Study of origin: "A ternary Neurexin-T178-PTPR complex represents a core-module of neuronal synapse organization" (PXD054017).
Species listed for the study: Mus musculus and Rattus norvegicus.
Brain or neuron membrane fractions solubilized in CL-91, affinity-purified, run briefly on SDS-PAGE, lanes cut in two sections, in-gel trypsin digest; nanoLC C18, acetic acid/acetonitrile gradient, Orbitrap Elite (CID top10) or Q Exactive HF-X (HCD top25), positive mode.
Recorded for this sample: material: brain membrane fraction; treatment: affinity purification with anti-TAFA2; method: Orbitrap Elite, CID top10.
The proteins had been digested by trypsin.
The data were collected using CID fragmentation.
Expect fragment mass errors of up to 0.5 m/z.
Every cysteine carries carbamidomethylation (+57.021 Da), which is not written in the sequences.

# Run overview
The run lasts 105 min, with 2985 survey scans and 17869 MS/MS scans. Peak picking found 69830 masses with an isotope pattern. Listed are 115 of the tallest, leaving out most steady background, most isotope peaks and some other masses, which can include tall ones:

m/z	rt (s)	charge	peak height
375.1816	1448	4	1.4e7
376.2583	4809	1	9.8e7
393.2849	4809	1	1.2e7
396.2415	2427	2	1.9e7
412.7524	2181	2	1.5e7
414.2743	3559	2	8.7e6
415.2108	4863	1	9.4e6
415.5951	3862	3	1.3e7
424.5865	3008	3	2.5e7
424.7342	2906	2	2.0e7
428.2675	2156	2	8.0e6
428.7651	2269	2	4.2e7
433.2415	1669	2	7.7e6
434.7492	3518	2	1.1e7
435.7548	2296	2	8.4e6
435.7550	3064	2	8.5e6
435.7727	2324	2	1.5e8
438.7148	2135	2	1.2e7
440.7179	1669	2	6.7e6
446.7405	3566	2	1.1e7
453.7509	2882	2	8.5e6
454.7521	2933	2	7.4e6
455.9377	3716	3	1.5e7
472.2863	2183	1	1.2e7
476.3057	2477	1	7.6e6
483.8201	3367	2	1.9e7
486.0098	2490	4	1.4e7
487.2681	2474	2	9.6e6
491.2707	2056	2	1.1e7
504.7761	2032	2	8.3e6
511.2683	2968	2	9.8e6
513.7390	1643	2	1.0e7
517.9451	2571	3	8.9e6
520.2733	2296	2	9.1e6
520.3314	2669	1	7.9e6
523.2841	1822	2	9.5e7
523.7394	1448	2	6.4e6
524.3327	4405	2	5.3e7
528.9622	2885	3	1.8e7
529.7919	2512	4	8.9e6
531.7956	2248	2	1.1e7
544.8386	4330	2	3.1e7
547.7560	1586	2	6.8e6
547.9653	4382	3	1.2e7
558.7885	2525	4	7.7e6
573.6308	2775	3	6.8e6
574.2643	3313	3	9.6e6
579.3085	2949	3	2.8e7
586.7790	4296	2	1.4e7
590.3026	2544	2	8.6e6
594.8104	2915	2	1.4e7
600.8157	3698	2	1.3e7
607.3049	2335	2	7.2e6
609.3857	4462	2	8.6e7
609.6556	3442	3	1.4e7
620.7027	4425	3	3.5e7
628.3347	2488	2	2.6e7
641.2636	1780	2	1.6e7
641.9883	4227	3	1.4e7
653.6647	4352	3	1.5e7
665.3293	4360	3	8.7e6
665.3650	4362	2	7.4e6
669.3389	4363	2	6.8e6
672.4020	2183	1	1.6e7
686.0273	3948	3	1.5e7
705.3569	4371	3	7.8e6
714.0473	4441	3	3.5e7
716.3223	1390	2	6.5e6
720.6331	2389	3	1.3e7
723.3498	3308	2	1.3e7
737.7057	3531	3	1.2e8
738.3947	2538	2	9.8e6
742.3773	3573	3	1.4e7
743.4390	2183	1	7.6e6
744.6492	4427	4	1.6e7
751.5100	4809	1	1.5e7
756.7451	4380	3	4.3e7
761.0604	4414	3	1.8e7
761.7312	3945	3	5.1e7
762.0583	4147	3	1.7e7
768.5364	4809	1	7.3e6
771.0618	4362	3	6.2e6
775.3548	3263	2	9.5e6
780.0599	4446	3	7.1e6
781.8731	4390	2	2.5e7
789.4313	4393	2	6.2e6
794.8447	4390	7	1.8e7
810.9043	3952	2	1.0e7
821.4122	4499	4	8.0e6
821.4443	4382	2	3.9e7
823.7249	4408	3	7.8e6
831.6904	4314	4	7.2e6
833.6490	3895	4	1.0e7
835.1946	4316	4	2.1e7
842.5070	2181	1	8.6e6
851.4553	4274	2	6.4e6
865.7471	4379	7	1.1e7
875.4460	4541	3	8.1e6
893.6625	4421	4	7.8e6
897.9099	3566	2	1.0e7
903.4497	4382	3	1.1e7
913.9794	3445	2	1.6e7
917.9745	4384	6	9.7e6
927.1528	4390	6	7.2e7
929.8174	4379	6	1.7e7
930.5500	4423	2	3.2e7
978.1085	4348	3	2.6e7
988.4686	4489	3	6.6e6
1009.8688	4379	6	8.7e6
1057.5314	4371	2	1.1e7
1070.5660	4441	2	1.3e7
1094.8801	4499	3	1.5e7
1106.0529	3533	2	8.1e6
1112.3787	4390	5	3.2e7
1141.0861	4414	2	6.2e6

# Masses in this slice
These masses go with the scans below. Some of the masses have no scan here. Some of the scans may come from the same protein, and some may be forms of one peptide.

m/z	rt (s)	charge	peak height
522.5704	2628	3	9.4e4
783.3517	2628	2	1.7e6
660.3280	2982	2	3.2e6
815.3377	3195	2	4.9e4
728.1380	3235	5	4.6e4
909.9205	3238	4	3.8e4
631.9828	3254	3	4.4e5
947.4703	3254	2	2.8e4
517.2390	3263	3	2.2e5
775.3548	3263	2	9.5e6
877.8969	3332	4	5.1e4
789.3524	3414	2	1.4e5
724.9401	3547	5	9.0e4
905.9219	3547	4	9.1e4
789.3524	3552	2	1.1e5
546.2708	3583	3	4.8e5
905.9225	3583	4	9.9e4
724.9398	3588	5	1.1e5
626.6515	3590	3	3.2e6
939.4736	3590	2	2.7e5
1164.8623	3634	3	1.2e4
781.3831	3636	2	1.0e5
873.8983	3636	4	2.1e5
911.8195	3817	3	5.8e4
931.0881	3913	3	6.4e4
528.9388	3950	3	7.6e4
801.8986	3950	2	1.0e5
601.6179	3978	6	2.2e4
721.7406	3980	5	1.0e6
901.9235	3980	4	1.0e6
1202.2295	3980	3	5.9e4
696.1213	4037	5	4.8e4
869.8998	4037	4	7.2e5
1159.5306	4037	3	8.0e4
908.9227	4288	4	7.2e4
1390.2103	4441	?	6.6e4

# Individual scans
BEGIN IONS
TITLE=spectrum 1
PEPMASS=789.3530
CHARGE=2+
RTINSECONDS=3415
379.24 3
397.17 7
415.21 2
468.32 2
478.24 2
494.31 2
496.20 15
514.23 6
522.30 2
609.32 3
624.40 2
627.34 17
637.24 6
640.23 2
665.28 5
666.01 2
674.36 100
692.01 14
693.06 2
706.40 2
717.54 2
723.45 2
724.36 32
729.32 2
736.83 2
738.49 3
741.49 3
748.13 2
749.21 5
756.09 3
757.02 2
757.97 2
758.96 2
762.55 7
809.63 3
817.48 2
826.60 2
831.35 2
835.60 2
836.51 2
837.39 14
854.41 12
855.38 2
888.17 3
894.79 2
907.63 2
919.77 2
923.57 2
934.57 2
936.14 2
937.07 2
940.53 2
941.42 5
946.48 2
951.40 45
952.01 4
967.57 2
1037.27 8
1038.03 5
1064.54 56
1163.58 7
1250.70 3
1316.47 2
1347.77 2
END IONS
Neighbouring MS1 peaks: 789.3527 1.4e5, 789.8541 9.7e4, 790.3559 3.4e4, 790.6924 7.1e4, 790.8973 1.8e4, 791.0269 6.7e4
Suggested sequence: DDPSVINISDEMS[Formyl]K
Assignment confidence: probable, 90%
Other contenders: n/a
Source protein: Sodium-driven chloride bicarbonate exchanger (Slc4a10, Q5DTL9)
Fragment assignments:
- 637.24: y5
- 724.36: y6
- 837.39: y7
- 951.40: y8
- 1064.54: y9
- 1163.58: y10
- 1250.70: y11
- 674.36: y12^2+
- 415.21: b4
- 514.23: b5
- 627.34: b6
- 741.49: b7
- 854.41: b8
- 941.42: b9
- 706.40: y6-18
- 397.17: b4-18
- 496.20: b5-18
- 609.32: b6-18
- 836.51: b8-18
- 923.57: b9-18
- 855.38: b8 13C

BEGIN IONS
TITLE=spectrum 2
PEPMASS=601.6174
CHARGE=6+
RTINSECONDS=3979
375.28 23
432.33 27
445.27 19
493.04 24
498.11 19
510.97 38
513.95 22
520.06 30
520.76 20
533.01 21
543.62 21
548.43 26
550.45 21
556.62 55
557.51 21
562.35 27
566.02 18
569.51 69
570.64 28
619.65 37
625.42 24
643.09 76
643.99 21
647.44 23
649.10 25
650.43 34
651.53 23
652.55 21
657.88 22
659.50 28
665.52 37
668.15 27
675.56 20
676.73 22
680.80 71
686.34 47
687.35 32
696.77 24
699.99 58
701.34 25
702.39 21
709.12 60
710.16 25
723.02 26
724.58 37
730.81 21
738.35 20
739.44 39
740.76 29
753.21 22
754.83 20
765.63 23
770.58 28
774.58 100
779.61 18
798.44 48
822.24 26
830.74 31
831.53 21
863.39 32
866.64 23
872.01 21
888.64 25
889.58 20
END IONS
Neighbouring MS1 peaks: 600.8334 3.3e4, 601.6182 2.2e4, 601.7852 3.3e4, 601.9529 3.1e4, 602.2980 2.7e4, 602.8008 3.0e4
Suggested sequence: KLEDAEKEEEQSMLAMEDEGTVQLPLEGHYR
Assignment confidence: probable, 85%
Other contenders: n/a
Source protein: Sodium-driven chloride bicarbonate exchanger (Slc4a10, Q5DTL9)
Fragment assignments:
- 872.01: y15^2+
- 686.34: b6
- 665.52: b11^2+
- 709.12: b12^2+
- 866.64: b15^2+
- 774.58: y6 or b13^2+

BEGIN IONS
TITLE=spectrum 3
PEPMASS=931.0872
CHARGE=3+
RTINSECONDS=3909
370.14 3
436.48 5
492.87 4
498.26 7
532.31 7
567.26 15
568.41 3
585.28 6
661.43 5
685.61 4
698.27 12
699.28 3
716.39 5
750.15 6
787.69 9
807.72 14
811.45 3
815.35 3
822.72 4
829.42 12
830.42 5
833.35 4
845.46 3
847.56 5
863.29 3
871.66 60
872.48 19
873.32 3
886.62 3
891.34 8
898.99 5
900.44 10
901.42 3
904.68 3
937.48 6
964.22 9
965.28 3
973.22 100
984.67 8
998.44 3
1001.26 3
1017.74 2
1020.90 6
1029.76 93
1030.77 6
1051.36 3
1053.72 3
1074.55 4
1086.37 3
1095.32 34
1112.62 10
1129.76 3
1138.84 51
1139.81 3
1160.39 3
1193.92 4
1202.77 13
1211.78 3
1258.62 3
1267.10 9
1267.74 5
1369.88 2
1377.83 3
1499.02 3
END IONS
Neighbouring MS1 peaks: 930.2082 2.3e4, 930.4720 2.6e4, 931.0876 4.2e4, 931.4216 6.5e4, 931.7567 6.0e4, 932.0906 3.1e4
Suggested sequence: EEEQSMLAMEDEGTVQLPLEGHYR
Assignment confidence: confident, 99%
Other contenders: n/a
Source protein: Sodium-driven chloride bicarbonate exchanger (Slc4a10, Q5DTL9)
Fragment assignments:
- 532.31: y4
- 661.43: y5
- 871.66: y7
- 436.48: y7^2+
- 984.67: y8
- 492.87: y8^2+
- 1112.62: y9
- 1211.78: y10
- 1369.88: y12
- 685.61: y12^2+
- 1499.02: y13
- 750.15: y13^2+
- 807.72: y14^2+
- 937.48: y16^2+
- 973.22: y17^2+
- 1029.76: y18^2+
- 1095.32: y19^2+
- 1138.84: y20^2+
- 1202.77: y21^2+
- 1267.10: y22^2+
- 847.56: b7
- 904.68: b16^2+
- 964.22: y17-18^2+
- 370.14: b3-18
- 498.26: b4-18
- 585.28: b5-18
- 716.39: b6-18
- 829.42: b7-18
- 900.44: b8-18
- 872.48: y7 13C

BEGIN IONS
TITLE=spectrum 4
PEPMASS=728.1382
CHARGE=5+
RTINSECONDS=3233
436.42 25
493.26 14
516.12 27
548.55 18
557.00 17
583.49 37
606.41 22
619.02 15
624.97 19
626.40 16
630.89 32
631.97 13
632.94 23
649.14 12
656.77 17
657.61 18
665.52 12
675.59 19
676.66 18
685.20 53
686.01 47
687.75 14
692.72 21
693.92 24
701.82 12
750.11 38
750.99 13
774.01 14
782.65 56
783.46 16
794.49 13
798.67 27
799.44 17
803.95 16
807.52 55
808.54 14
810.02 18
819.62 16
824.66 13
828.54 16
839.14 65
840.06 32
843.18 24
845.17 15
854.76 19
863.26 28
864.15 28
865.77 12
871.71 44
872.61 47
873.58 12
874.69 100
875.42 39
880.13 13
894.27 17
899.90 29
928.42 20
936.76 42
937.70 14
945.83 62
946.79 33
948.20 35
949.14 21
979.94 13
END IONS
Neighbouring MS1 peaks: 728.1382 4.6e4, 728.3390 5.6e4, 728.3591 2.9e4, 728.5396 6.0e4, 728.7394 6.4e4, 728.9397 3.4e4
Suggested sequence: KLEDAEKEEEQSM[Oxidation]LAM[Oxidation]EDEGTVQLPLEGHYR
Assignment confidence: confident, 99%
Other contenders: n/a
Source protein: Sodium-driven chloride bicarbonate exchanger (Slc4a10, Q5DTL9)
Fragment assignments:
- 750.11: y13^2+
- 807.52: y14^2+
- 945.83: y16^2+
- 630.89: y16^3+
- 665.52: b11^2+
- 782.65: b13^2+
- 839.14: b14^2+
- 874.69: b15^2+
- 583.49: b15^3+
- 948.20: b16^2+
- 871.71: y15^2+ or y7

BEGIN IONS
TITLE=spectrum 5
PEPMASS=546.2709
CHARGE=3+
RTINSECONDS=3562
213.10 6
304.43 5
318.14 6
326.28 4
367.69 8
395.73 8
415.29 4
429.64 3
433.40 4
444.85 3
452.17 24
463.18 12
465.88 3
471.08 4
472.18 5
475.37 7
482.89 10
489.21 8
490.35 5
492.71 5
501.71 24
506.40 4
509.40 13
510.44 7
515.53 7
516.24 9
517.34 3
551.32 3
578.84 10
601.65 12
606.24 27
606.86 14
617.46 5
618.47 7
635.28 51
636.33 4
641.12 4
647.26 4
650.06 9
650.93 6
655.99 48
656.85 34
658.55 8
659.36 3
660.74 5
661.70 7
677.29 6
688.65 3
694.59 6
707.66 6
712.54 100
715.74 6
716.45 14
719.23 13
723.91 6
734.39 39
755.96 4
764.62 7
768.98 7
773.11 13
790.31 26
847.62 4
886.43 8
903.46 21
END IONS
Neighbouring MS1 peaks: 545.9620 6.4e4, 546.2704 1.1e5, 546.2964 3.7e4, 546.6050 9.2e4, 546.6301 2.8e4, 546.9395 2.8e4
Suggested sequence: TAM[Oxidation]WGNLLVTADNSK
Assignment confidence: probable, 95%
Other contenders: n/a
Source protein: Sodium-driven chloride bicarbonate exchanger (Slc4a10, Q5DTL9)
Fragment assignments:
- 463.18: y4
- 635.28: y6
- 734.39: y7
- 367.69: y7^2+
- 677.29: b6
- 790.31: b7
- 395.73: b7^2+
- 903.46: b8
- 452.17: b8^2+
- 501.71: b9^2+
- 516.24: y5-18
- 886.43: b8-17
- 578.84: b11-18^2+
- 517.34: y5-18 13C

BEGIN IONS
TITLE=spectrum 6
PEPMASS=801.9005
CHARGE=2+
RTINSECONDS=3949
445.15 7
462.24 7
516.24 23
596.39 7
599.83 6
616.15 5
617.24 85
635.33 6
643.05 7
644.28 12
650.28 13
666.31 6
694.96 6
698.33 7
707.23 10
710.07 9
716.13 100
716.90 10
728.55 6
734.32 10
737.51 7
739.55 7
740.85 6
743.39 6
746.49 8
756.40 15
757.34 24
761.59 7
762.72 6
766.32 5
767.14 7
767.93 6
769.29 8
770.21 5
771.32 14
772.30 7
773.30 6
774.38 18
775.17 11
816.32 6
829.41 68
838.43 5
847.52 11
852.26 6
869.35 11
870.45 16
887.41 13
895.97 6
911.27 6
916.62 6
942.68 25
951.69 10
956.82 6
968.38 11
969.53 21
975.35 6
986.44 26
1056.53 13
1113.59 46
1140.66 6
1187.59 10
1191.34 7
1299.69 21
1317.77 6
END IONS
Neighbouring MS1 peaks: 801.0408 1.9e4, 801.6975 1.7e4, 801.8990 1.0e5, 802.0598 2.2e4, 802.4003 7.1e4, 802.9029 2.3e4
Suggested sequence: TAMWGNLLVTAD[Dehydrated]NSK
Assignment confidence: possible, 45%
Other contenders: TAMWGNLLVTADNS[Dehydrated]K (possible, 40%)
Too few site-determining ions to place the modification firmly.
Source protein: Sodium-driven chloride bicarbonate exchanger (Slc4a10, Q5DTL9)
Fragment assignments under the best match:
- 445.15: y4
- 516.24: y5
- 617.24: y6
- 829.41: y8
- 942.68: y9
- 1056.53: y10
- 1113.59: y11
- 1299.69: y12
- 650.28: y12^2+
- 774.38: b7
- 887.41: b8
- 986.44: b9
- 698.33: y7-18
- 644.28: b6-17
- 756.40: b7-18
- 757.34: b7-17
- 869.35: b8-18
- 870.45: b8-17
- 968.38: b9-18
- 969.53: b9-17
- 1140.66: b11-18
- 462.24: a4
- 716.13: y7 or y13^2+

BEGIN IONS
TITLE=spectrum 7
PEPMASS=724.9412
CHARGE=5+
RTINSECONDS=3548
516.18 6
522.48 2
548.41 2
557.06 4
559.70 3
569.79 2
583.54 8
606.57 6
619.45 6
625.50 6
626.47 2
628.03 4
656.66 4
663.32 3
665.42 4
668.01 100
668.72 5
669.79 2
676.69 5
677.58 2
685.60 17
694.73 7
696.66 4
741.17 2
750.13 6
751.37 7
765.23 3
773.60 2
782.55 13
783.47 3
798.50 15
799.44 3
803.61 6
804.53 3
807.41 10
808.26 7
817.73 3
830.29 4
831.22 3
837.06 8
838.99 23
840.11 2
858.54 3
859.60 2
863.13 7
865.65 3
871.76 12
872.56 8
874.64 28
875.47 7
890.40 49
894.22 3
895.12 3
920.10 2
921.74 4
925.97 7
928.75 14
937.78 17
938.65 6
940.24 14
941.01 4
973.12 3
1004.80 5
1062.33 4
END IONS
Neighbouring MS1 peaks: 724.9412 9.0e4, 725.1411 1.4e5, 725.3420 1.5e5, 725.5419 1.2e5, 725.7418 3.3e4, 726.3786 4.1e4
Against scan 4, this peptide measures about 15.99 Da lighter. Shared peaks include scan 4's b13^2+, b14^2+ and b15^2+. Moved by the same mass, divided by the ion's charge: that scan's b16^2+ to 940.24, y16^2+ to 937.78.
Suggested sequence: KLEDAEKEEEQSM[Oxidation]LAMEDEGTVQLPLEGHYR
Assignment confidence: probable, 90%
Other contenders: n/a
Source protein: Sodium-driven chloride bicarbonate exchanger (Slc4a10, Q5DTL9)
Fragment assignments:
- 685.60: y12^2+
- 937.78: y16^2+
- 782.55: b13^2+
- 838.99: b14^2+
- 874.64: b15^2+
- 940.24: b16^2+
- 837.06: b22^3+
- 807.41: y14^2+ or y21^3+
- 871.76: y15^2+ or y7

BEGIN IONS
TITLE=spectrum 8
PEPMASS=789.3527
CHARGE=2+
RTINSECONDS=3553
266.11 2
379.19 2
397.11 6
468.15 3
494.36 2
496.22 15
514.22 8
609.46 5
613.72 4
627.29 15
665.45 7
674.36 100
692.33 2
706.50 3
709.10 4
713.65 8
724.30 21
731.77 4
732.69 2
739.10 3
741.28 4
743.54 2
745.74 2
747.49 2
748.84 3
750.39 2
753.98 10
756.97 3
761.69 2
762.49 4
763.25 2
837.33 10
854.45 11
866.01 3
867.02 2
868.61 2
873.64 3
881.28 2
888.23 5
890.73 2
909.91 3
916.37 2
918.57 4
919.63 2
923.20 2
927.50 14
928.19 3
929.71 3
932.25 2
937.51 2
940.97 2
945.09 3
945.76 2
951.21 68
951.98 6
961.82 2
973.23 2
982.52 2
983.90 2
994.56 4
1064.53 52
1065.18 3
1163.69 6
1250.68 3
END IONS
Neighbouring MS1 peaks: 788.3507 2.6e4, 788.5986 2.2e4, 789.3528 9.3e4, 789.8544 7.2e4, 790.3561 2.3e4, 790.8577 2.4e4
Suggested sequence: DDPSVINIS[Formyl]DEMSK
Assignment confidence: possible, 50%
Other contenders: DDPSVINISDEMS[Formyl]K (unlikely, 35%)
Too few site-determining ions to place the modification firmly.
Source protein: Sodium-driven chloride bicarbonate exchanger (Slc4a10, Q5DTL9)
Fragment assignments under the best match:
- 494.36: y4
- 724.30: y6
- 837.33: y7
- 951.21: y8
- 1064.53: y9
- 1163.69: y10
- 1250.68: y11
- 674.36: y12^2+
- 514.22: b5
- 627.29: b6
- 741.28: b7
- 854.45: b8
- 397.11: b4-18
- 496.22: b5-18

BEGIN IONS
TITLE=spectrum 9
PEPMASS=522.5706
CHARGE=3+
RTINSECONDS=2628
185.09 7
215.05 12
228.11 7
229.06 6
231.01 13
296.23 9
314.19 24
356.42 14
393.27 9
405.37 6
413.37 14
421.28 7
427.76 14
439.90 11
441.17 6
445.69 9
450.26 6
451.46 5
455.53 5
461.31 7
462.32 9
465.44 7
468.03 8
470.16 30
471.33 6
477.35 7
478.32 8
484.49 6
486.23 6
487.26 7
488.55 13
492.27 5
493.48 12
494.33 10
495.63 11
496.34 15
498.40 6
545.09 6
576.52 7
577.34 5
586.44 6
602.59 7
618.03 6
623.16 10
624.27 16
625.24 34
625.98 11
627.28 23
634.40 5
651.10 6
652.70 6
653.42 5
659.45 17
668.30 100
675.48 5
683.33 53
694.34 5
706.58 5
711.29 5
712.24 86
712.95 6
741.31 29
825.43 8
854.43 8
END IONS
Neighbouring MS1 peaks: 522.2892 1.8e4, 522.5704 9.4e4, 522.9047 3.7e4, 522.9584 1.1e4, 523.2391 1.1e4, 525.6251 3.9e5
Relative to scan 1, the neutral mass is about 12.00 Da lighter. Shared peaks include that scan's b6, b7 and b8. Moved by the same mass, divided by the ion's charge: scan 1's y5 to 625.24, y6 to 712.24, y7 to 825.43, y12^2+ to 668.30.
Suggested sequence: DDPSVINISDEM[Oxidation]SK
Assignment confidence: probable, 90%
Other contenders: n/a
Source protein: Sodium-driven chloride bicarbonate exchanger (Slc4a10, Q5DTL9)
Fragment assignments:
- 625.24: y5
- 712.24: y6
- 825.43: y7
- 413.37: y7^2+
- 470.16: y8^2+
- 668.30: y12^2+
- 231.01: b2
- 627.28: b6
- 741.31: b7
- 854.43: b8
- 427.76: b8^2+
- 492.27: y4-18
- 694.34: y6-18
- 659.45: y12-18^2+
- 462.32: b9-18^2+
- 486.23: a5

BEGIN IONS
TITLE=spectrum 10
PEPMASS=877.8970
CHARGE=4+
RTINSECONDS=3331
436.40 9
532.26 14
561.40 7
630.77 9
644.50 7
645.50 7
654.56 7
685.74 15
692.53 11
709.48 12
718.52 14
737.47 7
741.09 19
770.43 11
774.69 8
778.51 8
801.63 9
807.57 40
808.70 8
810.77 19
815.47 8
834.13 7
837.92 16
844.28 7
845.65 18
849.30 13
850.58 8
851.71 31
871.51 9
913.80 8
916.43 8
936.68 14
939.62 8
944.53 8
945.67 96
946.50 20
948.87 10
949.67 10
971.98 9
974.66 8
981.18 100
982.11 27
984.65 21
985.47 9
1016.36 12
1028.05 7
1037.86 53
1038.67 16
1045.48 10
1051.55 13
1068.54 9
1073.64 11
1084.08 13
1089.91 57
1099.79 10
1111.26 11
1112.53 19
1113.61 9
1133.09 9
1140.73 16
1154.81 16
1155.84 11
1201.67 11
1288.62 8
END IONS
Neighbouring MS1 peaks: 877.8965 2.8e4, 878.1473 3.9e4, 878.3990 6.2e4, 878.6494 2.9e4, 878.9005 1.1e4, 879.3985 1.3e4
Relative to scan 4, this peptide measures about 128.10 Da lighter. The peaks in common include that scan's y14^2+ and y16^2+. Moved by the same mass, divided by the ion's charge: that scan's b13^2+ to 718.52 (b12^2+ here).
Suggested sequence: LEDAEKEEEQSM[Oxidation]LAM[Oxidation]EDEGTVQLPLEGHYR
Assignment confidence: confident, 99%
Other contenders: n/a
Source protein: Sodium-driven chloride bicarbonate exchanger (Slc4a10, Q5DTL9)
Fragment assignments:
- 532.26: y4
- 871.51: y7
- 436.40: y7^2+
- 1112.53: y9
- 807.57: y14^2+
- 945.67: y16^2+
- 981.18: y17^2+
- 654.56: y17^3+
- 1037.86: y18^2+
- 1111.26: y19^2+
- 1154.81: y20^2+
- 815.47: b7
- 944.53: b8
- 1073.64: b9
- 1201.67: b10
- 1288.62: b11
- 718.52: b12^2+
- 948.87: b16^2+
- 939.62: b16-18^2+
- 984.65: y8 or y25^3+
- 1089.91: y28^3+ or b19-18^2+
- 1113.61: y9 13C

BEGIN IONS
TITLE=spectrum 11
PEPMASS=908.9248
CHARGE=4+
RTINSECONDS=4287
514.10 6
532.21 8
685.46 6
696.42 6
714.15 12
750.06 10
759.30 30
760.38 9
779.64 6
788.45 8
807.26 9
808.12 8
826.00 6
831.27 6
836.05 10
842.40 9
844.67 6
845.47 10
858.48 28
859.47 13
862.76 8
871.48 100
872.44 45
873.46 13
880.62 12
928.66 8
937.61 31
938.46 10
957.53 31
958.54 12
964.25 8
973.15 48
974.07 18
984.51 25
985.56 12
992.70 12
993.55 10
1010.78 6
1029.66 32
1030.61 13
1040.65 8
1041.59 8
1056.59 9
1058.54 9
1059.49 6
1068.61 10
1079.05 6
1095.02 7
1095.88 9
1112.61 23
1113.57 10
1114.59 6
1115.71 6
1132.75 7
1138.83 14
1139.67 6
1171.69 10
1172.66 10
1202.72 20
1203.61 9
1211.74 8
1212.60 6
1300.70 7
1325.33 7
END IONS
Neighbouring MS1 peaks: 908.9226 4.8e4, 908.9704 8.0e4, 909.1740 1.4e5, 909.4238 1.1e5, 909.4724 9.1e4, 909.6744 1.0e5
Relative to scan 7, this peptide measures about 12.00 Da heavier. Shared peaks include that scan's y12^2+ and y16^2+. Moved by the same mass, divided by the ion's charge: that scan's b13^2+ to 788.45, b15^2+ to 880.62.
Suggested sequence: [Formyl]-KLEDAEKEEEQSMLAMEDEGTVQLPLEGHYR
Assignment confidence: possible, 60%
Other contenders: K[Formyl]LEDAEKEEEQSMLAMEDEGTVQLPLEGHYR (unlikely, 15%)
Too few site-determining ions to place the modification firmly.
Source protein: Sodium-driven chloride bicarbonate exchanger (Slc4a10, Q5DTL9), if the peptide is right
Fragment assignments under the best match:
- 532.21: y4
- 871.48: y7
- 984.51: y8
- 1112.61: y9
- 685.46: y12^2+
- 750.06: y13^2+
- 937.61: y16^2+
- 973.15: y17^2+
- 1029.66: y18^2+
- 1095.02: y19^2+
- 1138.83: y20^2+
- 1040.65: y27^3+
- 1079.05: y28^3+
- 842.40: b7
- 788.45: b13^2+
- 880.62: b15^2+
- 1132.75: b19^2+
- 1325.33: b23^2+
- 696.42: b6-18
- 1202.72: y21^2+ or b21-18^2+
- 1211.74: y10 or b21^2+
- 872.44: y7 13C
- 985.56: y8 13C
- 1113.57: y9 13C

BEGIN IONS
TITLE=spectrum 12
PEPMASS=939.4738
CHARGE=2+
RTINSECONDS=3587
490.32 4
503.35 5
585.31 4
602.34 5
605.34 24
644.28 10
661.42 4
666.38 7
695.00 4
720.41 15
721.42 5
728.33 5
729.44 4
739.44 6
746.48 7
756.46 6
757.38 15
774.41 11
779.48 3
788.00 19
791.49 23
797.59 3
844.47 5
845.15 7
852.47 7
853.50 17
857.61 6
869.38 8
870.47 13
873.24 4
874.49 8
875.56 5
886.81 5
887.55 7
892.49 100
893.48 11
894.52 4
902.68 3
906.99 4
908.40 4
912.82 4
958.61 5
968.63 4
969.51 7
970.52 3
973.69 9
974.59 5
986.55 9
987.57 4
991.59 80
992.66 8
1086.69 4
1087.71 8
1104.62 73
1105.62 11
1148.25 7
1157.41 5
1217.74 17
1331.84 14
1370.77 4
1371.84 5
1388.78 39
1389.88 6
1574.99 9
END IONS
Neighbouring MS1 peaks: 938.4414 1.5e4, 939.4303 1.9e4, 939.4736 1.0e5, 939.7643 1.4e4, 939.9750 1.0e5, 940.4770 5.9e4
Suggested sequence: TAMWGNLLVTADNSKEK
Assignment confidence: confident, 99%
Other contenders: n/a
Source protein: Sodium-driven chloride bicarbonate exchanger (Slc4a10, Q5DTL9)
Fragment assignments:
- 605.34: y5
- 720.41: y6
- 791.49: y7
- 892.49: y8
- 991.59: y9
- 1104.62: y10
- 1217.74: y11
- 1331.84: y12
- 666.38: y12^2+
- 1388.78: y13
- 695.00: y13^2+
- 1574.99: y14
- 788.00: y14^2+
- 853.50: y15^2+
- 490.32: b4
- 661.42: b6
- 774.41: b7
- 887.55: b8
- 986.55: b9
- 874.49: y8-18
- 1086.69: y10-18
- 1371.84: y13-17
- 644.28: b6-17
- 756.46: b7-18
- 757.38: b7-17
- 869.38: b8-18
- 870.47: b8-17
- 968.63: b9-18
- 969.51: b9-17
- 746.48: a7
- 958.61: a9
- 721.42: y6 13C
- 893.48: y8 13C
- 970.52: b9-17 13C
- 987.57: b9 13C
- 992.66: y9 13C
- 1105.62: y10 13C
- 1389.88: y13 13C

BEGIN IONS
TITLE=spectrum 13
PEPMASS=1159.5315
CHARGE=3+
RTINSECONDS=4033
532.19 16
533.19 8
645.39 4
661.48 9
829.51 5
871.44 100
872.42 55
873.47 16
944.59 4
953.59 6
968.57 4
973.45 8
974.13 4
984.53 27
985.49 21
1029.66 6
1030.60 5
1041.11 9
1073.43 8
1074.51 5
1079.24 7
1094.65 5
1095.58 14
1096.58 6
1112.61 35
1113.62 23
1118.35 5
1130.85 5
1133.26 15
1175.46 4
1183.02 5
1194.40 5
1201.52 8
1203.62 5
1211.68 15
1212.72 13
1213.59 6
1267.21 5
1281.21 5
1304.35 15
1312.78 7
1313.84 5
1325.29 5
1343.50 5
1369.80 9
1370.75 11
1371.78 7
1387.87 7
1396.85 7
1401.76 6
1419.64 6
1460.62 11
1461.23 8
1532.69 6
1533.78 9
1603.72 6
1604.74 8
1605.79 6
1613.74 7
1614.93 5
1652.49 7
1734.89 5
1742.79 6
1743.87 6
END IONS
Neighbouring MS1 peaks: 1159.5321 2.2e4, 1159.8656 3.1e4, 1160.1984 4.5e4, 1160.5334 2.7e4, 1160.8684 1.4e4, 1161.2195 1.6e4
Against scan 10, this peptide measures about 31.99 Da lighter. Recurring here: scan 10's b9, b10, y4, y7 and y9.
Suggested sequence: LEDAEKEEEQSMLAMEDEGTVQLPLEGHYR
Assignment confidence: confident, 99%
Other contenders: n/a
Source protein: Sodium-driven chloride bicarbonate exchanger (Slc4a10, Q5DTL9)
Fragment assignments:
- 532.19: y4
- 661.48: y5
- 871.44: y7
- 984.53: y8
- 1112.61: y9
- 1211.68: y10
- 1312.78: y11
- 1369.80: y12
- 1613.74: y14
- 1742.79: y15
- 1029.66: y18^2+
- 1267.21: y22^2+
- 1460.62: y25^2+
- 1073.43: b9
- 1201.52: b10
- 1419.64: b12
- 1532.69: b13
- 1603.72: b14
- 1734.89: b15
- 1133.26: b20^2+
- 1183.02: b21^2+
- 1094.65: y9-18
- 872.42: y7 13C
- 985.49: y8 13C
- 1074.51: b9 13C
- 1113.62: y9 13C
- 1212.72: y10 13C
- 1313.84: y11 13C
- 1614.93: y14 13C
- 1743.87: y15 13C

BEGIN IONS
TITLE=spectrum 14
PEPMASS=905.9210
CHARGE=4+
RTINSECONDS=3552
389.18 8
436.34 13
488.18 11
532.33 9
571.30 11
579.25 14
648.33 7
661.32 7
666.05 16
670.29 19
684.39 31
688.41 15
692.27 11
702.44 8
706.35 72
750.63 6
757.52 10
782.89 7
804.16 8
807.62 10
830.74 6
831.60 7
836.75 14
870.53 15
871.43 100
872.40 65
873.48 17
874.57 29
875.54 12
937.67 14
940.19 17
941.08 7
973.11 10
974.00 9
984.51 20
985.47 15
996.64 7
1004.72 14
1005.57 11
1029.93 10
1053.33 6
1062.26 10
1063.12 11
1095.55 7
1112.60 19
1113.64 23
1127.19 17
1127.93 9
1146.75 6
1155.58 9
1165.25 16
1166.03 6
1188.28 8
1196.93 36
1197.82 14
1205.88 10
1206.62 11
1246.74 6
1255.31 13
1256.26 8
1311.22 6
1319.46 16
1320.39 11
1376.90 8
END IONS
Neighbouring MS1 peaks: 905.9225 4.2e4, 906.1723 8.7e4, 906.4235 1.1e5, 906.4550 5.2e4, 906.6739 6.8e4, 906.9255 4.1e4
The same neutral mass as scan 7, at another charge and at about the same time. Shared peaks include scan 7's b15^2+, b16^2+ and y16^2+.
Suggested sequence: KLEDAEKEEEQSM[Oxidation]LAMEDEGTVQLPLEGHYR
Assignment confidence: probable, 95%
Other contenders: n/a
Source protein: Sodium-driven chloride bicarbonate exchanger (Slc4a10, Q5DTL9)
Fragment assignments:
- 532.33: y4
- 661.32: y5
- 871.43: y7
- 436.34: y7^2+
- 984.51: y8
- 1112.60: y9
- 937.67: y16^2+
- 973.11: y17^2+
- 1029.93: y18^2+
- 874.57: b15^2+
- 940.19: b16^2+
- 1004.72: b17^2+
- 670.29: b17^3+
- 1062.26: b18^2+
- 1205.88: b21^2+
- 804.16: b21^3+
- 1255.31: b22^2+
- 1319.46: b23^2+
- 807.62: y14^2+ or y21^3+
- 1196.93: b21-18^2+ or b21-17^2+
- 872.40: y7 13C
- 985.47: y8 13C

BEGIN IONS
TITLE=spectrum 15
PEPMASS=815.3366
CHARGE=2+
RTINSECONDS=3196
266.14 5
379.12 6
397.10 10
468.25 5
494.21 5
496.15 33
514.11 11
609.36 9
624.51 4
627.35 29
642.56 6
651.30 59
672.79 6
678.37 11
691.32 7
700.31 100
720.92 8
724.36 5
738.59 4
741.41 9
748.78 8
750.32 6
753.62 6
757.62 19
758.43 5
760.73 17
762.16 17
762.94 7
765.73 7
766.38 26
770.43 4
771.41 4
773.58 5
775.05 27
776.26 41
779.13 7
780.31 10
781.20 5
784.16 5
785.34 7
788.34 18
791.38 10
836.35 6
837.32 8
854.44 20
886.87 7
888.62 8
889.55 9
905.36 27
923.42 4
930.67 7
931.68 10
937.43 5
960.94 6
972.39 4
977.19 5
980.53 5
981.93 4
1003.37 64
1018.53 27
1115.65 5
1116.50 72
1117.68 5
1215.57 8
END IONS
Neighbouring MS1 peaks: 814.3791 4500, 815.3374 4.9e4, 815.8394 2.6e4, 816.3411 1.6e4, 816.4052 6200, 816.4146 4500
Against scan 1, the neutral mass is about 51.97 Da heavier. Recurring here: scan 1's b5, b6, b7 and b8. Shifted by that mass: scan 1's y6 to 776.26, y7 to 889.55, y8 to 1003.37, y9 to 1116.50, y10 to 1215.57.
Suggested sequence: DDPSVINIS[Phospho]DEMSK
Assignment confidence: possible, 55%
Other contenders: DDPSVINISDEMS[Phospho]K (possible, 40%)
Too few site-determining ions to place the modification firmly.
Source protein: Sodium-driven chloride bicarbonate exchanger (Slc4a10, Q5DTL9)
Fragment assignments under the best match:
- 494.21: y4
- 776.26: y6
- 889.55: y7
- 1003.37: y8
- 1116.50: y9
- 1215.57: y10
- 700.31: y12^2+
- 514.11: b5
- 627.35: b6
- 741.41: b7
- 854.44: b8
- 678.37: y6-98
- 791.38: y7-98
- 905.36: y8-98
- 1018.53: y9-98
- 397.10: b4-18
- 496.15: b5-18
- 724.36: b7-17
- 836.35: b8-18
- 923.42: b9-98
- 609.36: b6-18 or y5
- 651.30: y12-98^2+ or y11^2+
- 766.38: parent-98^2+

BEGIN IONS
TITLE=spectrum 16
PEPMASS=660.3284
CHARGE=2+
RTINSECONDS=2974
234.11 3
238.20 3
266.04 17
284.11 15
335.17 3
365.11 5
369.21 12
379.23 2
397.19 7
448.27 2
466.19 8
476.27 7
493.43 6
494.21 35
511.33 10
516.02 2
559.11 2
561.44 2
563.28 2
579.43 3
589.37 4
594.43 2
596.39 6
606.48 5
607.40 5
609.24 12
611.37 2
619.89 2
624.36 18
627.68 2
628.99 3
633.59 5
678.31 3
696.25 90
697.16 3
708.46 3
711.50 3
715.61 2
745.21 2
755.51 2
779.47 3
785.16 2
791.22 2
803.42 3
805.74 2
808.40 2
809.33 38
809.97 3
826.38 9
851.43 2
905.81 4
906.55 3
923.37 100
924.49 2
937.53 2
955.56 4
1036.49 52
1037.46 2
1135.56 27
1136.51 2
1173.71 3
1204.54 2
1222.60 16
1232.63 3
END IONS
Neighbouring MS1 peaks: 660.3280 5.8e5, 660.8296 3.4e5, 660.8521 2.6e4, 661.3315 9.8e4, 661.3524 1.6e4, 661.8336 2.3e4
Suggested sequence: PSVINISDEMSK
Assignment confidence: confident, 99%
Other contenders: n/a
Source protein: Sodium-driven chloride bicarbonate exchanger (Slc4a10, Q5DTL9)
Fragment assignments:
- 234.11: y2
- 365.11: y3
- 494.21: y4
- 609.24: y5
- 696.25: y6
- 809.33: y7
- 923.37: y8
- 1036.49: y9
- 1135.56: y10
- 1222.60: y11
- 284.11: b3
- 397.19: b4
- 511.33: b5
- 624.36: b6
- 711.50: b7
- 826.38: b8
- 955.56: b9
- 476.27: y4-18
- 678.31: y6-18
- 1204.54: y11-18
- 266.04: b3-18
- 379.23: b4-18
- 606.48: b6-18
- 607.40: b6-17
- 808.40: b8-18
- 937.53: b9-18
- 369.21: a4
- 596.39: a6
- 697.16: y6 13C
- 924.49: y8 13C
- 1037.46: y9 13C
- 1136.51: y10 13C

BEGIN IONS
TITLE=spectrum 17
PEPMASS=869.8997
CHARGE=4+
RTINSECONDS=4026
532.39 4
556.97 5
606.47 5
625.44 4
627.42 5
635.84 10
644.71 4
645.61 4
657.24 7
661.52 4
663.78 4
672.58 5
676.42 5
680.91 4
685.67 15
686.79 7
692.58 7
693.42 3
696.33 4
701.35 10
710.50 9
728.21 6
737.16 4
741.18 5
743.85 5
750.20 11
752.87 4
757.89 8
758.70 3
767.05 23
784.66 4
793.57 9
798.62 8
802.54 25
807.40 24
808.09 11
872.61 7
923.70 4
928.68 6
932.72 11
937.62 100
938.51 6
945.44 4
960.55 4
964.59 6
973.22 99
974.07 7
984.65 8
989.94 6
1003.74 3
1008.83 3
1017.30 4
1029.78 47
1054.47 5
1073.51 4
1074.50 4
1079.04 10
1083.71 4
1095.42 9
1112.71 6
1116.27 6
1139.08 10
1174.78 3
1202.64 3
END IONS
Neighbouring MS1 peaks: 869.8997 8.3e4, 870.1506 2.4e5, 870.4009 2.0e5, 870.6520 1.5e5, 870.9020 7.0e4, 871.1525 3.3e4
Same neutral mass as scan 13, at another charge and at about the same time. The peaks in common include scan 13's b9, y4, y8, y9 and y18^2+.
Suggested sequence: LEDAEKEEEQSMLAMEDEGTVQLPLEGHYR
Assignment confidence: confident, 99%
Other contenders: n/a
Source protein: Sodium-driven chloride bicarbonate exchanger (Slc4a10, Q5DTL9)
Fragment assignments:
- 532.39: y4
- 984.65: y8
- 1112.71: y9
- 685.67: y12^2+
- 750.20: y13^2+
- 807.40: y14^2+
- 937.62: y16^2+
- 973.22: y17^2+
- 1029.78: y18^2+
- 1202.64: y21^2+
- 1079.04: y28^3+
- 1073.51: b9
- 710.50: b12^2+
- 767.05: b13^2+
- 802.54: b14^2+
- 932.72: b16^2+
- 989.94: b17^2+
- 1054.47: b18^2+
- 1095.42: y19^2+ or y9-17

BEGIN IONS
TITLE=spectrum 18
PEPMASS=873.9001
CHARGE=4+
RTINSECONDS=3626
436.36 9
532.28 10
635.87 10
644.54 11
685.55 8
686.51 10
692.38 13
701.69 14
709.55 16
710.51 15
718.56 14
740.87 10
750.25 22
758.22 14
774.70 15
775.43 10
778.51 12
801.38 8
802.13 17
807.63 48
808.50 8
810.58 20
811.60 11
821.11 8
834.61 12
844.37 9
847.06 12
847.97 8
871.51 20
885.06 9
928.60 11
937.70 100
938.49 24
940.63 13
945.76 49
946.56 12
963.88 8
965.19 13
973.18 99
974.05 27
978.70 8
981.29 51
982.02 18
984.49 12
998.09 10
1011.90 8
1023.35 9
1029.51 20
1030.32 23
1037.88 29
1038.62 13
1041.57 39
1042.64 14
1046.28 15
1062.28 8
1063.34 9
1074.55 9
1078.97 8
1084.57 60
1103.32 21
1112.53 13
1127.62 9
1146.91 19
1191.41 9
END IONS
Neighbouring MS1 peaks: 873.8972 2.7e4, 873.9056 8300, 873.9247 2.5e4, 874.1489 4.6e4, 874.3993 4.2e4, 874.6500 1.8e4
Against scan 10, this peptide measures about 15.99 Da lighter. The peaks in common include that scan's b12^2+, y4, y7 and y9. Shifted by that mass, divided by the ion's charge: that scan's b16^2+ to 940.63, y16^2+ to 937.70, y17^2+ to 973.18, y18^2+ to 1029.51, y19^2+ to 1103.32.
Suggested sequence: LEDAEKEEEQSM[Oxidation]LAMEDEGTVQLPLEGHYR
Assignment confidence: probable, 85%
Other contenders: LEDAEKEEEQSMLAM[Oxidation]EDEGTVQLPLEGHYR (unlikely, 15%)
Too few site-determining ions to place the modification firmly.
Source protein: Sodium-driven chloride bicarbonate exchanger (Slc4a10, Q5DTL9)
Fragment assignments under the best match:
- 532.28: y4
- 871.51: y7
- 984.49: y8
- 1112.53: y9
- 685.55: y12^2+
- 937.70: y16^2+
- 973.18: y17^2+
- 1029.51: y18^2+
- 1103.32: y19^2+
- 1084.57: y28^3+
- 718.56: b12^2+
- 810.58: b14^2+
- 940.63: b16^2+
- 998.09: b17^2+
- 807.63: y21^3+ or y14^2+

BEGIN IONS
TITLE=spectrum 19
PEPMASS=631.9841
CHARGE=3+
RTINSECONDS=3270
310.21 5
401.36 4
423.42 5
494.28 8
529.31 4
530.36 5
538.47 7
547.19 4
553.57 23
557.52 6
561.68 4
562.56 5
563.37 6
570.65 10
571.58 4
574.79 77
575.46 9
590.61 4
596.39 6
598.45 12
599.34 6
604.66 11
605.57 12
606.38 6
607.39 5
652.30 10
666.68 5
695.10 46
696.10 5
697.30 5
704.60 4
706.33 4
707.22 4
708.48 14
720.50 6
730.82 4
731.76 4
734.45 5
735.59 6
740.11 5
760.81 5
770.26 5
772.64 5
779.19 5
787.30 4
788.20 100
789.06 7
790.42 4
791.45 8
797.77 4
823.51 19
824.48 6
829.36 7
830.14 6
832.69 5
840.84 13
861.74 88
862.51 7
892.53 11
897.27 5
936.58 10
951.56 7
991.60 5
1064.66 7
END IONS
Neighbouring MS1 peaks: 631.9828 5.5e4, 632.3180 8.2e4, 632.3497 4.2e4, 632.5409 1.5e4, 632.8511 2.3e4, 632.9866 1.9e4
Relative to scan 12, the neutral mass is about 16.00 Da heavier. Shared peaks include that scan's y5, y6, y7, y8, y9, y13^2+ and y14^2+. Shifted by that mass, divided by the ion's charge: that scan's b7 to 790.42, y15^2+ to 861.74.
Suggested sequence: TAM[Oxidation]WGNLLVTADNSKEK
Assignment confidence: confident, 99%
Other contenders: n/a
Source protein: Sodium-driven chloride bicarbonate exchanger (Slc4a10, Q5DTL9)
Fragment assignments:
- 605.57: y5
- 720.50: y6
- 791.45: y7
- 892.53: y8
- 991.60: y9
- 695.10: y13^2+
- 788.20: y14^2+
- 861.74: y15^2+
- 574.79: y15^3+
- 598.45: y16^3+
- 563.37: b5
- 790.42: b7
- 606.38: y5 13C

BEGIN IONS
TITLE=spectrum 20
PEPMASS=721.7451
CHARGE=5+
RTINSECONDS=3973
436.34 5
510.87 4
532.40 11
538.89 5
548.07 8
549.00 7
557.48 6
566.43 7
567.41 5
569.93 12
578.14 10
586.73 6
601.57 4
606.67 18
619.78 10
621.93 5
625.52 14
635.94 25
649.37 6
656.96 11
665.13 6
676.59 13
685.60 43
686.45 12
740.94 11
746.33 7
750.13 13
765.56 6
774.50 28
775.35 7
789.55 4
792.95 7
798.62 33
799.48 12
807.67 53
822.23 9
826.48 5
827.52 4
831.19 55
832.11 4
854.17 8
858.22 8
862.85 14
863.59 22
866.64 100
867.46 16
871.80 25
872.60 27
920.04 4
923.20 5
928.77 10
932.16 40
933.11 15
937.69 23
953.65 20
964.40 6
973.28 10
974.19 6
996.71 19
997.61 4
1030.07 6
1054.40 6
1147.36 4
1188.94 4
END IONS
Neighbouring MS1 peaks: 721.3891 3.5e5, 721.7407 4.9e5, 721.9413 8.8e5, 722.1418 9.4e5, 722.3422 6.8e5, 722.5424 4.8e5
Relative to scan 14, the neutral mass is about 15.97 Da lighter. The peaks in common include scan 14's y4, y7^2+, y16^2+ and y17^2+. Shifted by that mass, divided by the ion's charge: that scan's b15^2+ to 866.64, b16^2+ to 932.16, b17^2+ to 996.71.
Suggested sequence: KLEDAEKEEEQSMLAMEDEGTVQLPLEGHYR
Assignment confidence: probable, 90%
Other contenders: n/a
Source protein: Sodium-driven chloride bicarbonate exchanger (Slc4a10, Q5DTL9)
Fragment assignments:
- 532.40: y4
- 774.50: y6
- 436.34: y7^2+
- 606.67: y10^2+
- 685.60: y12^2+
- 750.13: y13^2+
- 807.67: y14^2+
- 937.69: y16^2+
- 625.52: y16^3+
- 973.28: y17^2+
- 557.48: b5
- 601.57: b10^2+
- 831.19: b14^2+
- 866.64: b15^2+
- 578.14: b15^3+
- 932.16: b16^2+
- 996.71: b17^2+
- 1147.36: b20^2+
- 775.35: y6 13C

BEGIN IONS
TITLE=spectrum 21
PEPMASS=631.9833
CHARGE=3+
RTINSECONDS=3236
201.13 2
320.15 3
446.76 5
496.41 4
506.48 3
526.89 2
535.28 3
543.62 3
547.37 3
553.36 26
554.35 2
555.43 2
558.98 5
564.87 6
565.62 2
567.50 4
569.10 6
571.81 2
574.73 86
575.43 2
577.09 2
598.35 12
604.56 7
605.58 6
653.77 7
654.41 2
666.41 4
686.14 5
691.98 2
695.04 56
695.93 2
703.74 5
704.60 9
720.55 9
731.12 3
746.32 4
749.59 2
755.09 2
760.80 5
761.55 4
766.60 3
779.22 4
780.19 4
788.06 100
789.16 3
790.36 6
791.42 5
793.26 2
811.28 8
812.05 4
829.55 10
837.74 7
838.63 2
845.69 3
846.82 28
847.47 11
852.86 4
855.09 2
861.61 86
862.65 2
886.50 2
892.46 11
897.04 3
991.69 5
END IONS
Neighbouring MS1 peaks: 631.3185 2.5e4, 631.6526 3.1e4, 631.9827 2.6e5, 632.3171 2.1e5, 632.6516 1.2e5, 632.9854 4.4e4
The same precursor as scan 19. Shared peaks include scan 19's b7, y6, y8, y13^2+, y14^2+, y15^2+, y15^3+ and y16^3+.
Suggested sequence: TAM[Oxidation]WGNLLVTADNSKEK
Assignment confidence: confident, 99%
Other contenders: n/a
Source protein: Sodium-driven chloride bicarbonate exchanger (Slc4a10, Q5DTL9)
Fragment assignments:
- 720.55: y6
- 892.46: y8
- 446.76: y8^2+
- 496.41: y9^2+
- 666.41: y12^2+
- 695.04: y13^2+
- 788.06: y14^2+
- 861.61: y15^2+
- 574.73: y15^3+
- 897.04: y16^2+
- 598.35: y16^3+
- 320.15: b3
- 790.36: b7
- 886.50: b8-17

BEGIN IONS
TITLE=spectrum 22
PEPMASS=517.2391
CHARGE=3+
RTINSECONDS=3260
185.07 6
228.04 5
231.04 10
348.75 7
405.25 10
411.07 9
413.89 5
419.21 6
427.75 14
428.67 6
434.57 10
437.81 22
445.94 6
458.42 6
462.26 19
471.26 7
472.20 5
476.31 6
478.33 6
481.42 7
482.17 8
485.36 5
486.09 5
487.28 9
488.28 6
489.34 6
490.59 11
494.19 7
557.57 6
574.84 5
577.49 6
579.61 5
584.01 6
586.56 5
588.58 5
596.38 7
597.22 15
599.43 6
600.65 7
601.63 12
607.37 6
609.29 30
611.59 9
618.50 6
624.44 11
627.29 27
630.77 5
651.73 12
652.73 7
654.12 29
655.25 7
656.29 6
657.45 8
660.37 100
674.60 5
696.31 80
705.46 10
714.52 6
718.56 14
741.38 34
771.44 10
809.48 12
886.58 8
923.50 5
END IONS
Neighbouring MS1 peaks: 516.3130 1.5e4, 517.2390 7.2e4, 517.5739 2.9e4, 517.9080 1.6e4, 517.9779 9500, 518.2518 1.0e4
Compared with scan 9, the neutral mass is about 15.99 Da lighter. Shared peaks include scan 9's b2, b6, b7 and b8^2+. Shifted by that mass, divided by the ion's charge: scan 9's y5 to 609.29, y6 to 696.31, y7 to 809.48, y7^2+ to 405.25, y12^2+ to 660.37.
Suggested sequence: DDPSVINISDEMSK
Assignment confidence: confident, 99%
Other contenders: n/a
Source protein: Sodium-driven chloride bicarbonate exchanger (Slc4a10, Q5DTL9)
Fragment assignments:
- 494.19: y4
- 609.29: y5
- 696.31: y6
- 809.48: y7
- 405.25: y7^2+
- 660.37: y12^2+
- 231.04: b2
- 627.29: b6
- 741.38: b7
- 427.75: b8^2+
- 471.26: b9^2+
- 476.31: y4-18
- 462.26: y8^2+ or b9-18^2+

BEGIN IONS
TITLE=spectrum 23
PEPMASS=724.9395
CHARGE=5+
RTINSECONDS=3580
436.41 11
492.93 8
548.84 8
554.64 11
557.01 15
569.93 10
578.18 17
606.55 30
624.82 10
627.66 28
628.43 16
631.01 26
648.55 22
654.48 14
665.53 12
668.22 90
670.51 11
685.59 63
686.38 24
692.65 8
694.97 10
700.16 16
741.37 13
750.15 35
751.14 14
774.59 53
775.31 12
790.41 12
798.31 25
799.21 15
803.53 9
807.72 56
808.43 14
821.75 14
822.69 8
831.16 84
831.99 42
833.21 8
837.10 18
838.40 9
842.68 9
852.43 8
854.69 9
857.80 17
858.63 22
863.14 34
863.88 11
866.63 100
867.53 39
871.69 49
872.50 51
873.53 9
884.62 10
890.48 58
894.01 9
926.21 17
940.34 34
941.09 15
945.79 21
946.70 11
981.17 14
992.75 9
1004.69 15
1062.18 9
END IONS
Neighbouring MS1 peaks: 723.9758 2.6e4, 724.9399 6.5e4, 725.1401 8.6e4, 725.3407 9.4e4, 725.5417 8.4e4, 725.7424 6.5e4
The same neutral mass as scan 14, at another charge and at about the same time. A modification may sit on another residue here, which would move the fragments between the two sites. The peaks in common include scan 14's b16^2+, b17^2+, b18^2+ and y7.
Suggested sequence: KLEDAEKEEEQSMLAM[Oxidation]EDEGTVQLPLEGHYR
Assignment confidence: probable, 85%
Other contenders: n/a
Source protein: Sodium-driven chloride bicarbonate exchanger (Slc4a10, Q5DTL9)
Fragment assignments:
- 774.59: y6
- 871.69: y7
- 492.93: y8^2+
- 606.55: y10^2+
- 685.59: y12^2+
- 750.15: y13^2+
- 945.79: y16^2+
- 981.17: y17^2+
- 665.53: b11^2+
- 831.16: b14^2+
- 866.63: b15^2+
- 940.34: b16^2+
- 1004.69: b17^2+
- 1062.18: b18^2+
- 807.72: y21^3+ or y14^2+

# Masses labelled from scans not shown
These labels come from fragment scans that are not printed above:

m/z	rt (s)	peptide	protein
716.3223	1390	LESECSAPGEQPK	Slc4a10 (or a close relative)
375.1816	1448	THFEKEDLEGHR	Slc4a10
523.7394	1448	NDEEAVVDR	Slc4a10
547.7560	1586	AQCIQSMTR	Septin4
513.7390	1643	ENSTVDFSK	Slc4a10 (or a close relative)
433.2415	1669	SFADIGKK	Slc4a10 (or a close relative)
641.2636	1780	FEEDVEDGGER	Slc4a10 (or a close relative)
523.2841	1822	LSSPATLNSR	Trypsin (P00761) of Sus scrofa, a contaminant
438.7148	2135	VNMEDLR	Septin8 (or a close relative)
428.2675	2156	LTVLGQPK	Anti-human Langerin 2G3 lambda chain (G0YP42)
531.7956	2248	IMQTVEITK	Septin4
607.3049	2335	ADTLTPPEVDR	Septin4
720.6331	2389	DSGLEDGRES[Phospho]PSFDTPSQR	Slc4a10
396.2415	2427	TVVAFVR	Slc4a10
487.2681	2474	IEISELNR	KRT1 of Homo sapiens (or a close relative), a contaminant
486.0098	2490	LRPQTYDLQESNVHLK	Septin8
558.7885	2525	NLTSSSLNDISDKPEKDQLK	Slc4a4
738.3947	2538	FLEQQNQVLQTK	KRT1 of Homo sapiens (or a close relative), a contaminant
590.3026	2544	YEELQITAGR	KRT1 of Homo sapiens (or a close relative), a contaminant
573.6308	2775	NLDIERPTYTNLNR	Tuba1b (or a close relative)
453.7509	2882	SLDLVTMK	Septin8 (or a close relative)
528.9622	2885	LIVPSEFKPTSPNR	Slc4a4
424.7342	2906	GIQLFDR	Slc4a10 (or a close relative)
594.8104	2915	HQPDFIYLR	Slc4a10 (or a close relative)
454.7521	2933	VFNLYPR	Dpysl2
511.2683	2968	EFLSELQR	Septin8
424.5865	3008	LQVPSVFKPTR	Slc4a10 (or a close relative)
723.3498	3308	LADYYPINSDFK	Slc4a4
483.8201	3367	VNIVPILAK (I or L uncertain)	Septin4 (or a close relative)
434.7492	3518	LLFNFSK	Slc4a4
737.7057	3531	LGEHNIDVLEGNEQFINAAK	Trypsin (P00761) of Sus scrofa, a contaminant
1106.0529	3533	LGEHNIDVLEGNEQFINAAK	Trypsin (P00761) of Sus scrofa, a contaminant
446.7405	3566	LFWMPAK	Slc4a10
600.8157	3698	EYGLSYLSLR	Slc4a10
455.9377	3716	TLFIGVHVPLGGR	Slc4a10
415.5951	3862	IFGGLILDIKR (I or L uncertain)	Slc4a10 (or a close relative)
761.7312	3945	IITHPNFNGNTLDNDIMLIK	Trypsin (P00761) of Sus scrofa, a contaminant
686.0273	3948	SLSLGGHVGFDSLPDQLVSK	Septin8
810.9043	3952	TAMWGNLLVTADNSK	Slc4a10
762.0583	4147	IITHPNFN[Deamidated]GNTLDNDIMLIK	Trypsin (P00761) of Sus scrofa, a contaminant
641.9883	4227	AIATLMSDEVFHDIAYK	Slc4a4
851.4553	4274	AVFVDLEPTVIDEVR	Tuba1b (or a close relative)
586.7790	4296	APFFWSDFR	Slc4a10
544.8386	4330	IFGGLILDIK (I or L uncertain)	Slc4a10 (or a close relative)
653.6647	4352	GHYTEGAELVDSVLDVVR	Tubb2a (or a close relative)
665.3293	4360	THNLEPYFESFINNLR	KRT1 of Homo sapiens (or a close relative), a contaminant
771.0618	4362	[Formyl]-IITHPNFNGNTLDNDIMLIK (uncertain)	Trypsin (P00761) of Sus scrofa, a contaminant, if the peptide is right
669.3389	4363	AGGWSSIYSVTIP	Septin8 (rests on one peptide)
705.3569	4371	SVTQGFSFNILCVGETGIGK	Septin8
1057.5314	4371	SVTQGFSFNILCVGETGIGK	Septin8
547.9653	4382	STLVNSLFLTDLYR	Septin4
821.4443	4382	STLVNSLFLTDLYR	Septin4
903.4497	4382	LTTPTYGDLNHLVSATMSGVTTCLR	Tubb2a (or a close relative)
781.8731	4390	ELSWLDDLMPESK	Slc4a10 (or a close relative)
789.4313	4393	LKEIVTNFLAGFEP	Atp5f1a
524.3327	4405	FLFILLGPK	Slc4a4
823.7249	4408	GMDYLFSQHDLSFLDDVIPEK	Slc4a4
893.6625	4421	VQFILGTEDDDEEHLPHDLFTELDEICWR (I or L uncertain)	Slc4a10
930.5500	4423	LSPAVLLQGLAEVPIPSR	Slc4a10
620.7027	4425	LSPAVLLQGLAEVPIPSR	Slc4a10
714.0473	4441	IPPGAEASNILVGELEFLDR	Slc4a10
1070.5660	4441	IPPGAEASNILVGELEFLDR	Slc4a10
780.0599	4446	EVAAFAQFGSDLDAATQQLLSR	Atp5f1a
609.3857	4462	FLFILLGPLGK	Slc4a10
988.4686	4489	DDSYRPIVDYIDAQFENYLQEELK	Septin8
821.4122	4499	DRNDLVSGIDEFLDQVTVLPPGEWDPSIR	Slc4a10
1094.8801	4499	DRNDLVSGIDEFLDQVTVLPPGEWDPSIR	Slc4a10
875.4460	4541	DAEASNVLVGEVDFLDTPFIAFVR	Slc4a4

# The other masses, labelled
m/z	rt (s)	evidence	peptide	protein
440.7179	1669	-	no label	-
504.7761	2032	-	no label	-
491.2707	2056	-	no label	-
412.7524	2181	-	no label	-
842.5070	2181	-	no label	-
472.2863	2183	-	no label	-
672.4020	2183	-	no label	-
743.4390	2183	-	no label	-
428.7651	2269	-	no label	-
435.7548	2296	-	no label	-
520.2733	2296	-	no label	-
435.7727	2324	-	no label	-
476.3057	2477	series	probably a PEG-type polymer or detergent, one of a series 44.026 Da apart in neutral mass	-
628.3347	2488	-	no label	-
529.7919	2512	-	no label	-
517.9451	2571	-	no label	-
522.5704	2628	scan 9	DDPSVINISDEM[Oxidation]SK	Slc4a10
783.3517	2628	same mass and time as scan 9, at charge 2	DDPSVINISDEM[Oxidation]SK	Slc4a10
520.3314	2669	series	probably a PEG-type polymer or detergent, one of a series 44.026 Da apart in neutral mass	-
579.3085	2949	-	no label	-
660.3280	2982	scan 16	PSVINISDEMSK	Slc4a10
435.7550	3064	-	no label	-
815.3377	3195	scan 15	DDPSVINIS[Phospho]DEMSK (site uncertain)	Slc4a10
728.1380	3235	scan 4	KLEDAEKEEEQSM[Oxidation]LAM[Oxidation]EDEGTVQLPLEGHYR	Slc4a10
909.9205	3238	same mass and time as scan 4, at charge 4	KLEDAEKEEEQSM[Oxidation]LAM[Oxidation]EDEGTVQLPLEGHYR	Slc4a10
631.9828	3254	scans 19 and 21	TAM[Oxidation]WGNLLVTADNSKEK	Slc4a10
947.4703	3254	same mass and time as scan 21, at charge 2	TAM[Oxidation]WGNLLVTADNSKEK	Slc4a10
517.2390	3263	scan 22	DDPSVINISDEMSK	Slc4a10
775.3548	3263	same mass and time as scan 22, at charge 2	DDPSVINISDEMSK	Slc4a10
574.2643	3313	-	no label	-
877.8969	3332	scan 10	LEDAEKEEEQSM[Oxidation]LAM[Oxidation]EDEGTVQLPLEGHYR	Slc4a10
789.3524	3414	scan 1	DDPSVINISDEMS[Formyl]K	Slc4a10
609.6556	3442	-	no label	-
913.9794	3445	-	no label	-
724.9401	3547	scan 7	KLEDAEKEEEQSM[Oxidation]LAMEDEGTVQLPLEGHYR	Slc4a10
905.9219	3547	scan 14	KLEDAEKEEEQSM[Oxidation]LAMEDEGTVQLPLEGHYR	Slc4a10
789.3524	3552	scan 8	DDPSVINIS[Formyl]DEMSK (site uncertain)	Slc4a10
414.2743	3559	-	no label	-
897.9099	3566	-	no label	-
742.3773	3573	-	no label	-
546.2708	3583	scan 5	TAM[Oxidation]WGNLLVTADNSK	Slc4a10
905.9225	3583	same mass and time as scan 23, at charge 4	KLEDAEKEEEQSMLAM[Oxidation]EDEGTVQLPLEGHYR	Slc4a10
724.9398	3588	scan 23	KLEDAEKEEEQSMLAM[Oxidation]EDEGTVQLPLEGHYR	Slc4a10
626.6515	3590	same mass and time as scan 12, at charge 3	TAMWGNLLVTADNSKEK	Slc4a10
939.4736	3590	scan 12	TAMWGNLLVTADNSKEK	Slc4a10
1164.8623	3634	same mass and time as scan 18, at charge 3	LEDAEKEEEQSM[Oxidation]LAMEDEGTVQLPLEGHYR (site uncertain)	Slc4a10
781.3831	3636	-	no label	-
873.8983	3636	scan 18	LEDAEKEEEQSM[Oxidation]LAMEDEGTVQLPLEGHYR (site uncertain)	Slc4a10
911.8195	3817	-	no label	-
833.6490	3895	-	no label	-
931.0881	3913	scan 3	EEEQSMLAMEDEGTVQLPLEGHYR	Slc4a10
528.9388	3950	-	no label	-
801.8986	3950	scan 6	TAMWGNLLVTAD[Dehydrated]NSK (site uncertain)	Slc4a10
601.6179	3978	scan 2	KLEDAEKEEEQSMLAMEDEGTVQLPLEGHYR	Slc4a10
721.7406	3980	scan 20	KLEDAEKEEEQSMLAMEDEGTVQLPLEGHYR	Slc4a10
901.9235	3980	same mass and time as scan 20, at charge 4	KLEDAEKEEEQSMLAMEDEGTVQLPLEGHYR	Slc4a10
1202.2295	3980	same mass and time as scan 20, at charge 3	KLEDAEKEEEQSMLAMEDEGTVQLPLEGHYR	Slc4a10
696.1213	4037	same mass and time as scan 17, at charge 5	LEDAEKEEEQSMLAMEDEGTVQLPLEGHYR	Slc4a10
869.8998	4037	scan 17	LEDAEKEEEQSMLAMEDEGTVQLPLEGHYR	Slc4a10
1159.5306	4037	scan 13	LEDAEKEEEQSMLAMEDEGTVQLPLEGHYR	Slc4a10
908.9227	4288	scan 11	[Formyl]-KLEDAEKEEEQSMLAMEDEGTVQLPLEGHYR (uncertain)	Slc4a10, if the peptide is right
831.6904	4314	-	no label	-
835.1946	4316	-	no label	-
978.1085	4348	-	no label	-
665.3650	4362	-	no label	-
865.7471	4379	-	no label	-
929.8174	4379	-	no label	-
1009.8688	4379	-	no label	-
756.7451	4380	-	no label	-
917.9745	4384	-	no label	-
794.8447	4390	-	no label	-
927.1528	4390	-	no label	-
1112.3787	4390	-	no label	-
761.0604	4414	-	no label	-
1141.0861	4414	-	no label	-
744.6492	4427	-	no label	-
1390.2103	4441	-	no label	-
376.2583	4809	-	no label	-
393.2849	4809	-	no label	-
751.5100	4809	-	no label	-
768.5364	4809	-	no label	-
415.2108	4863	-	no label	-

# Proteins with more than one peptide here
- Scans 1, 2, 3, 4, 5, 6, 7, 8, 9, 10, 12, 13, 14, 15, 16, 17, 18, 19, 20, 21, 22 and 23: 7 peptides of Sodium-driven chloride bicarbonate exchanger (Slc4a10, Q5DTL9). These scans cover residues 1046-1107 of its 1118 residues. Scan 11 may belong here too.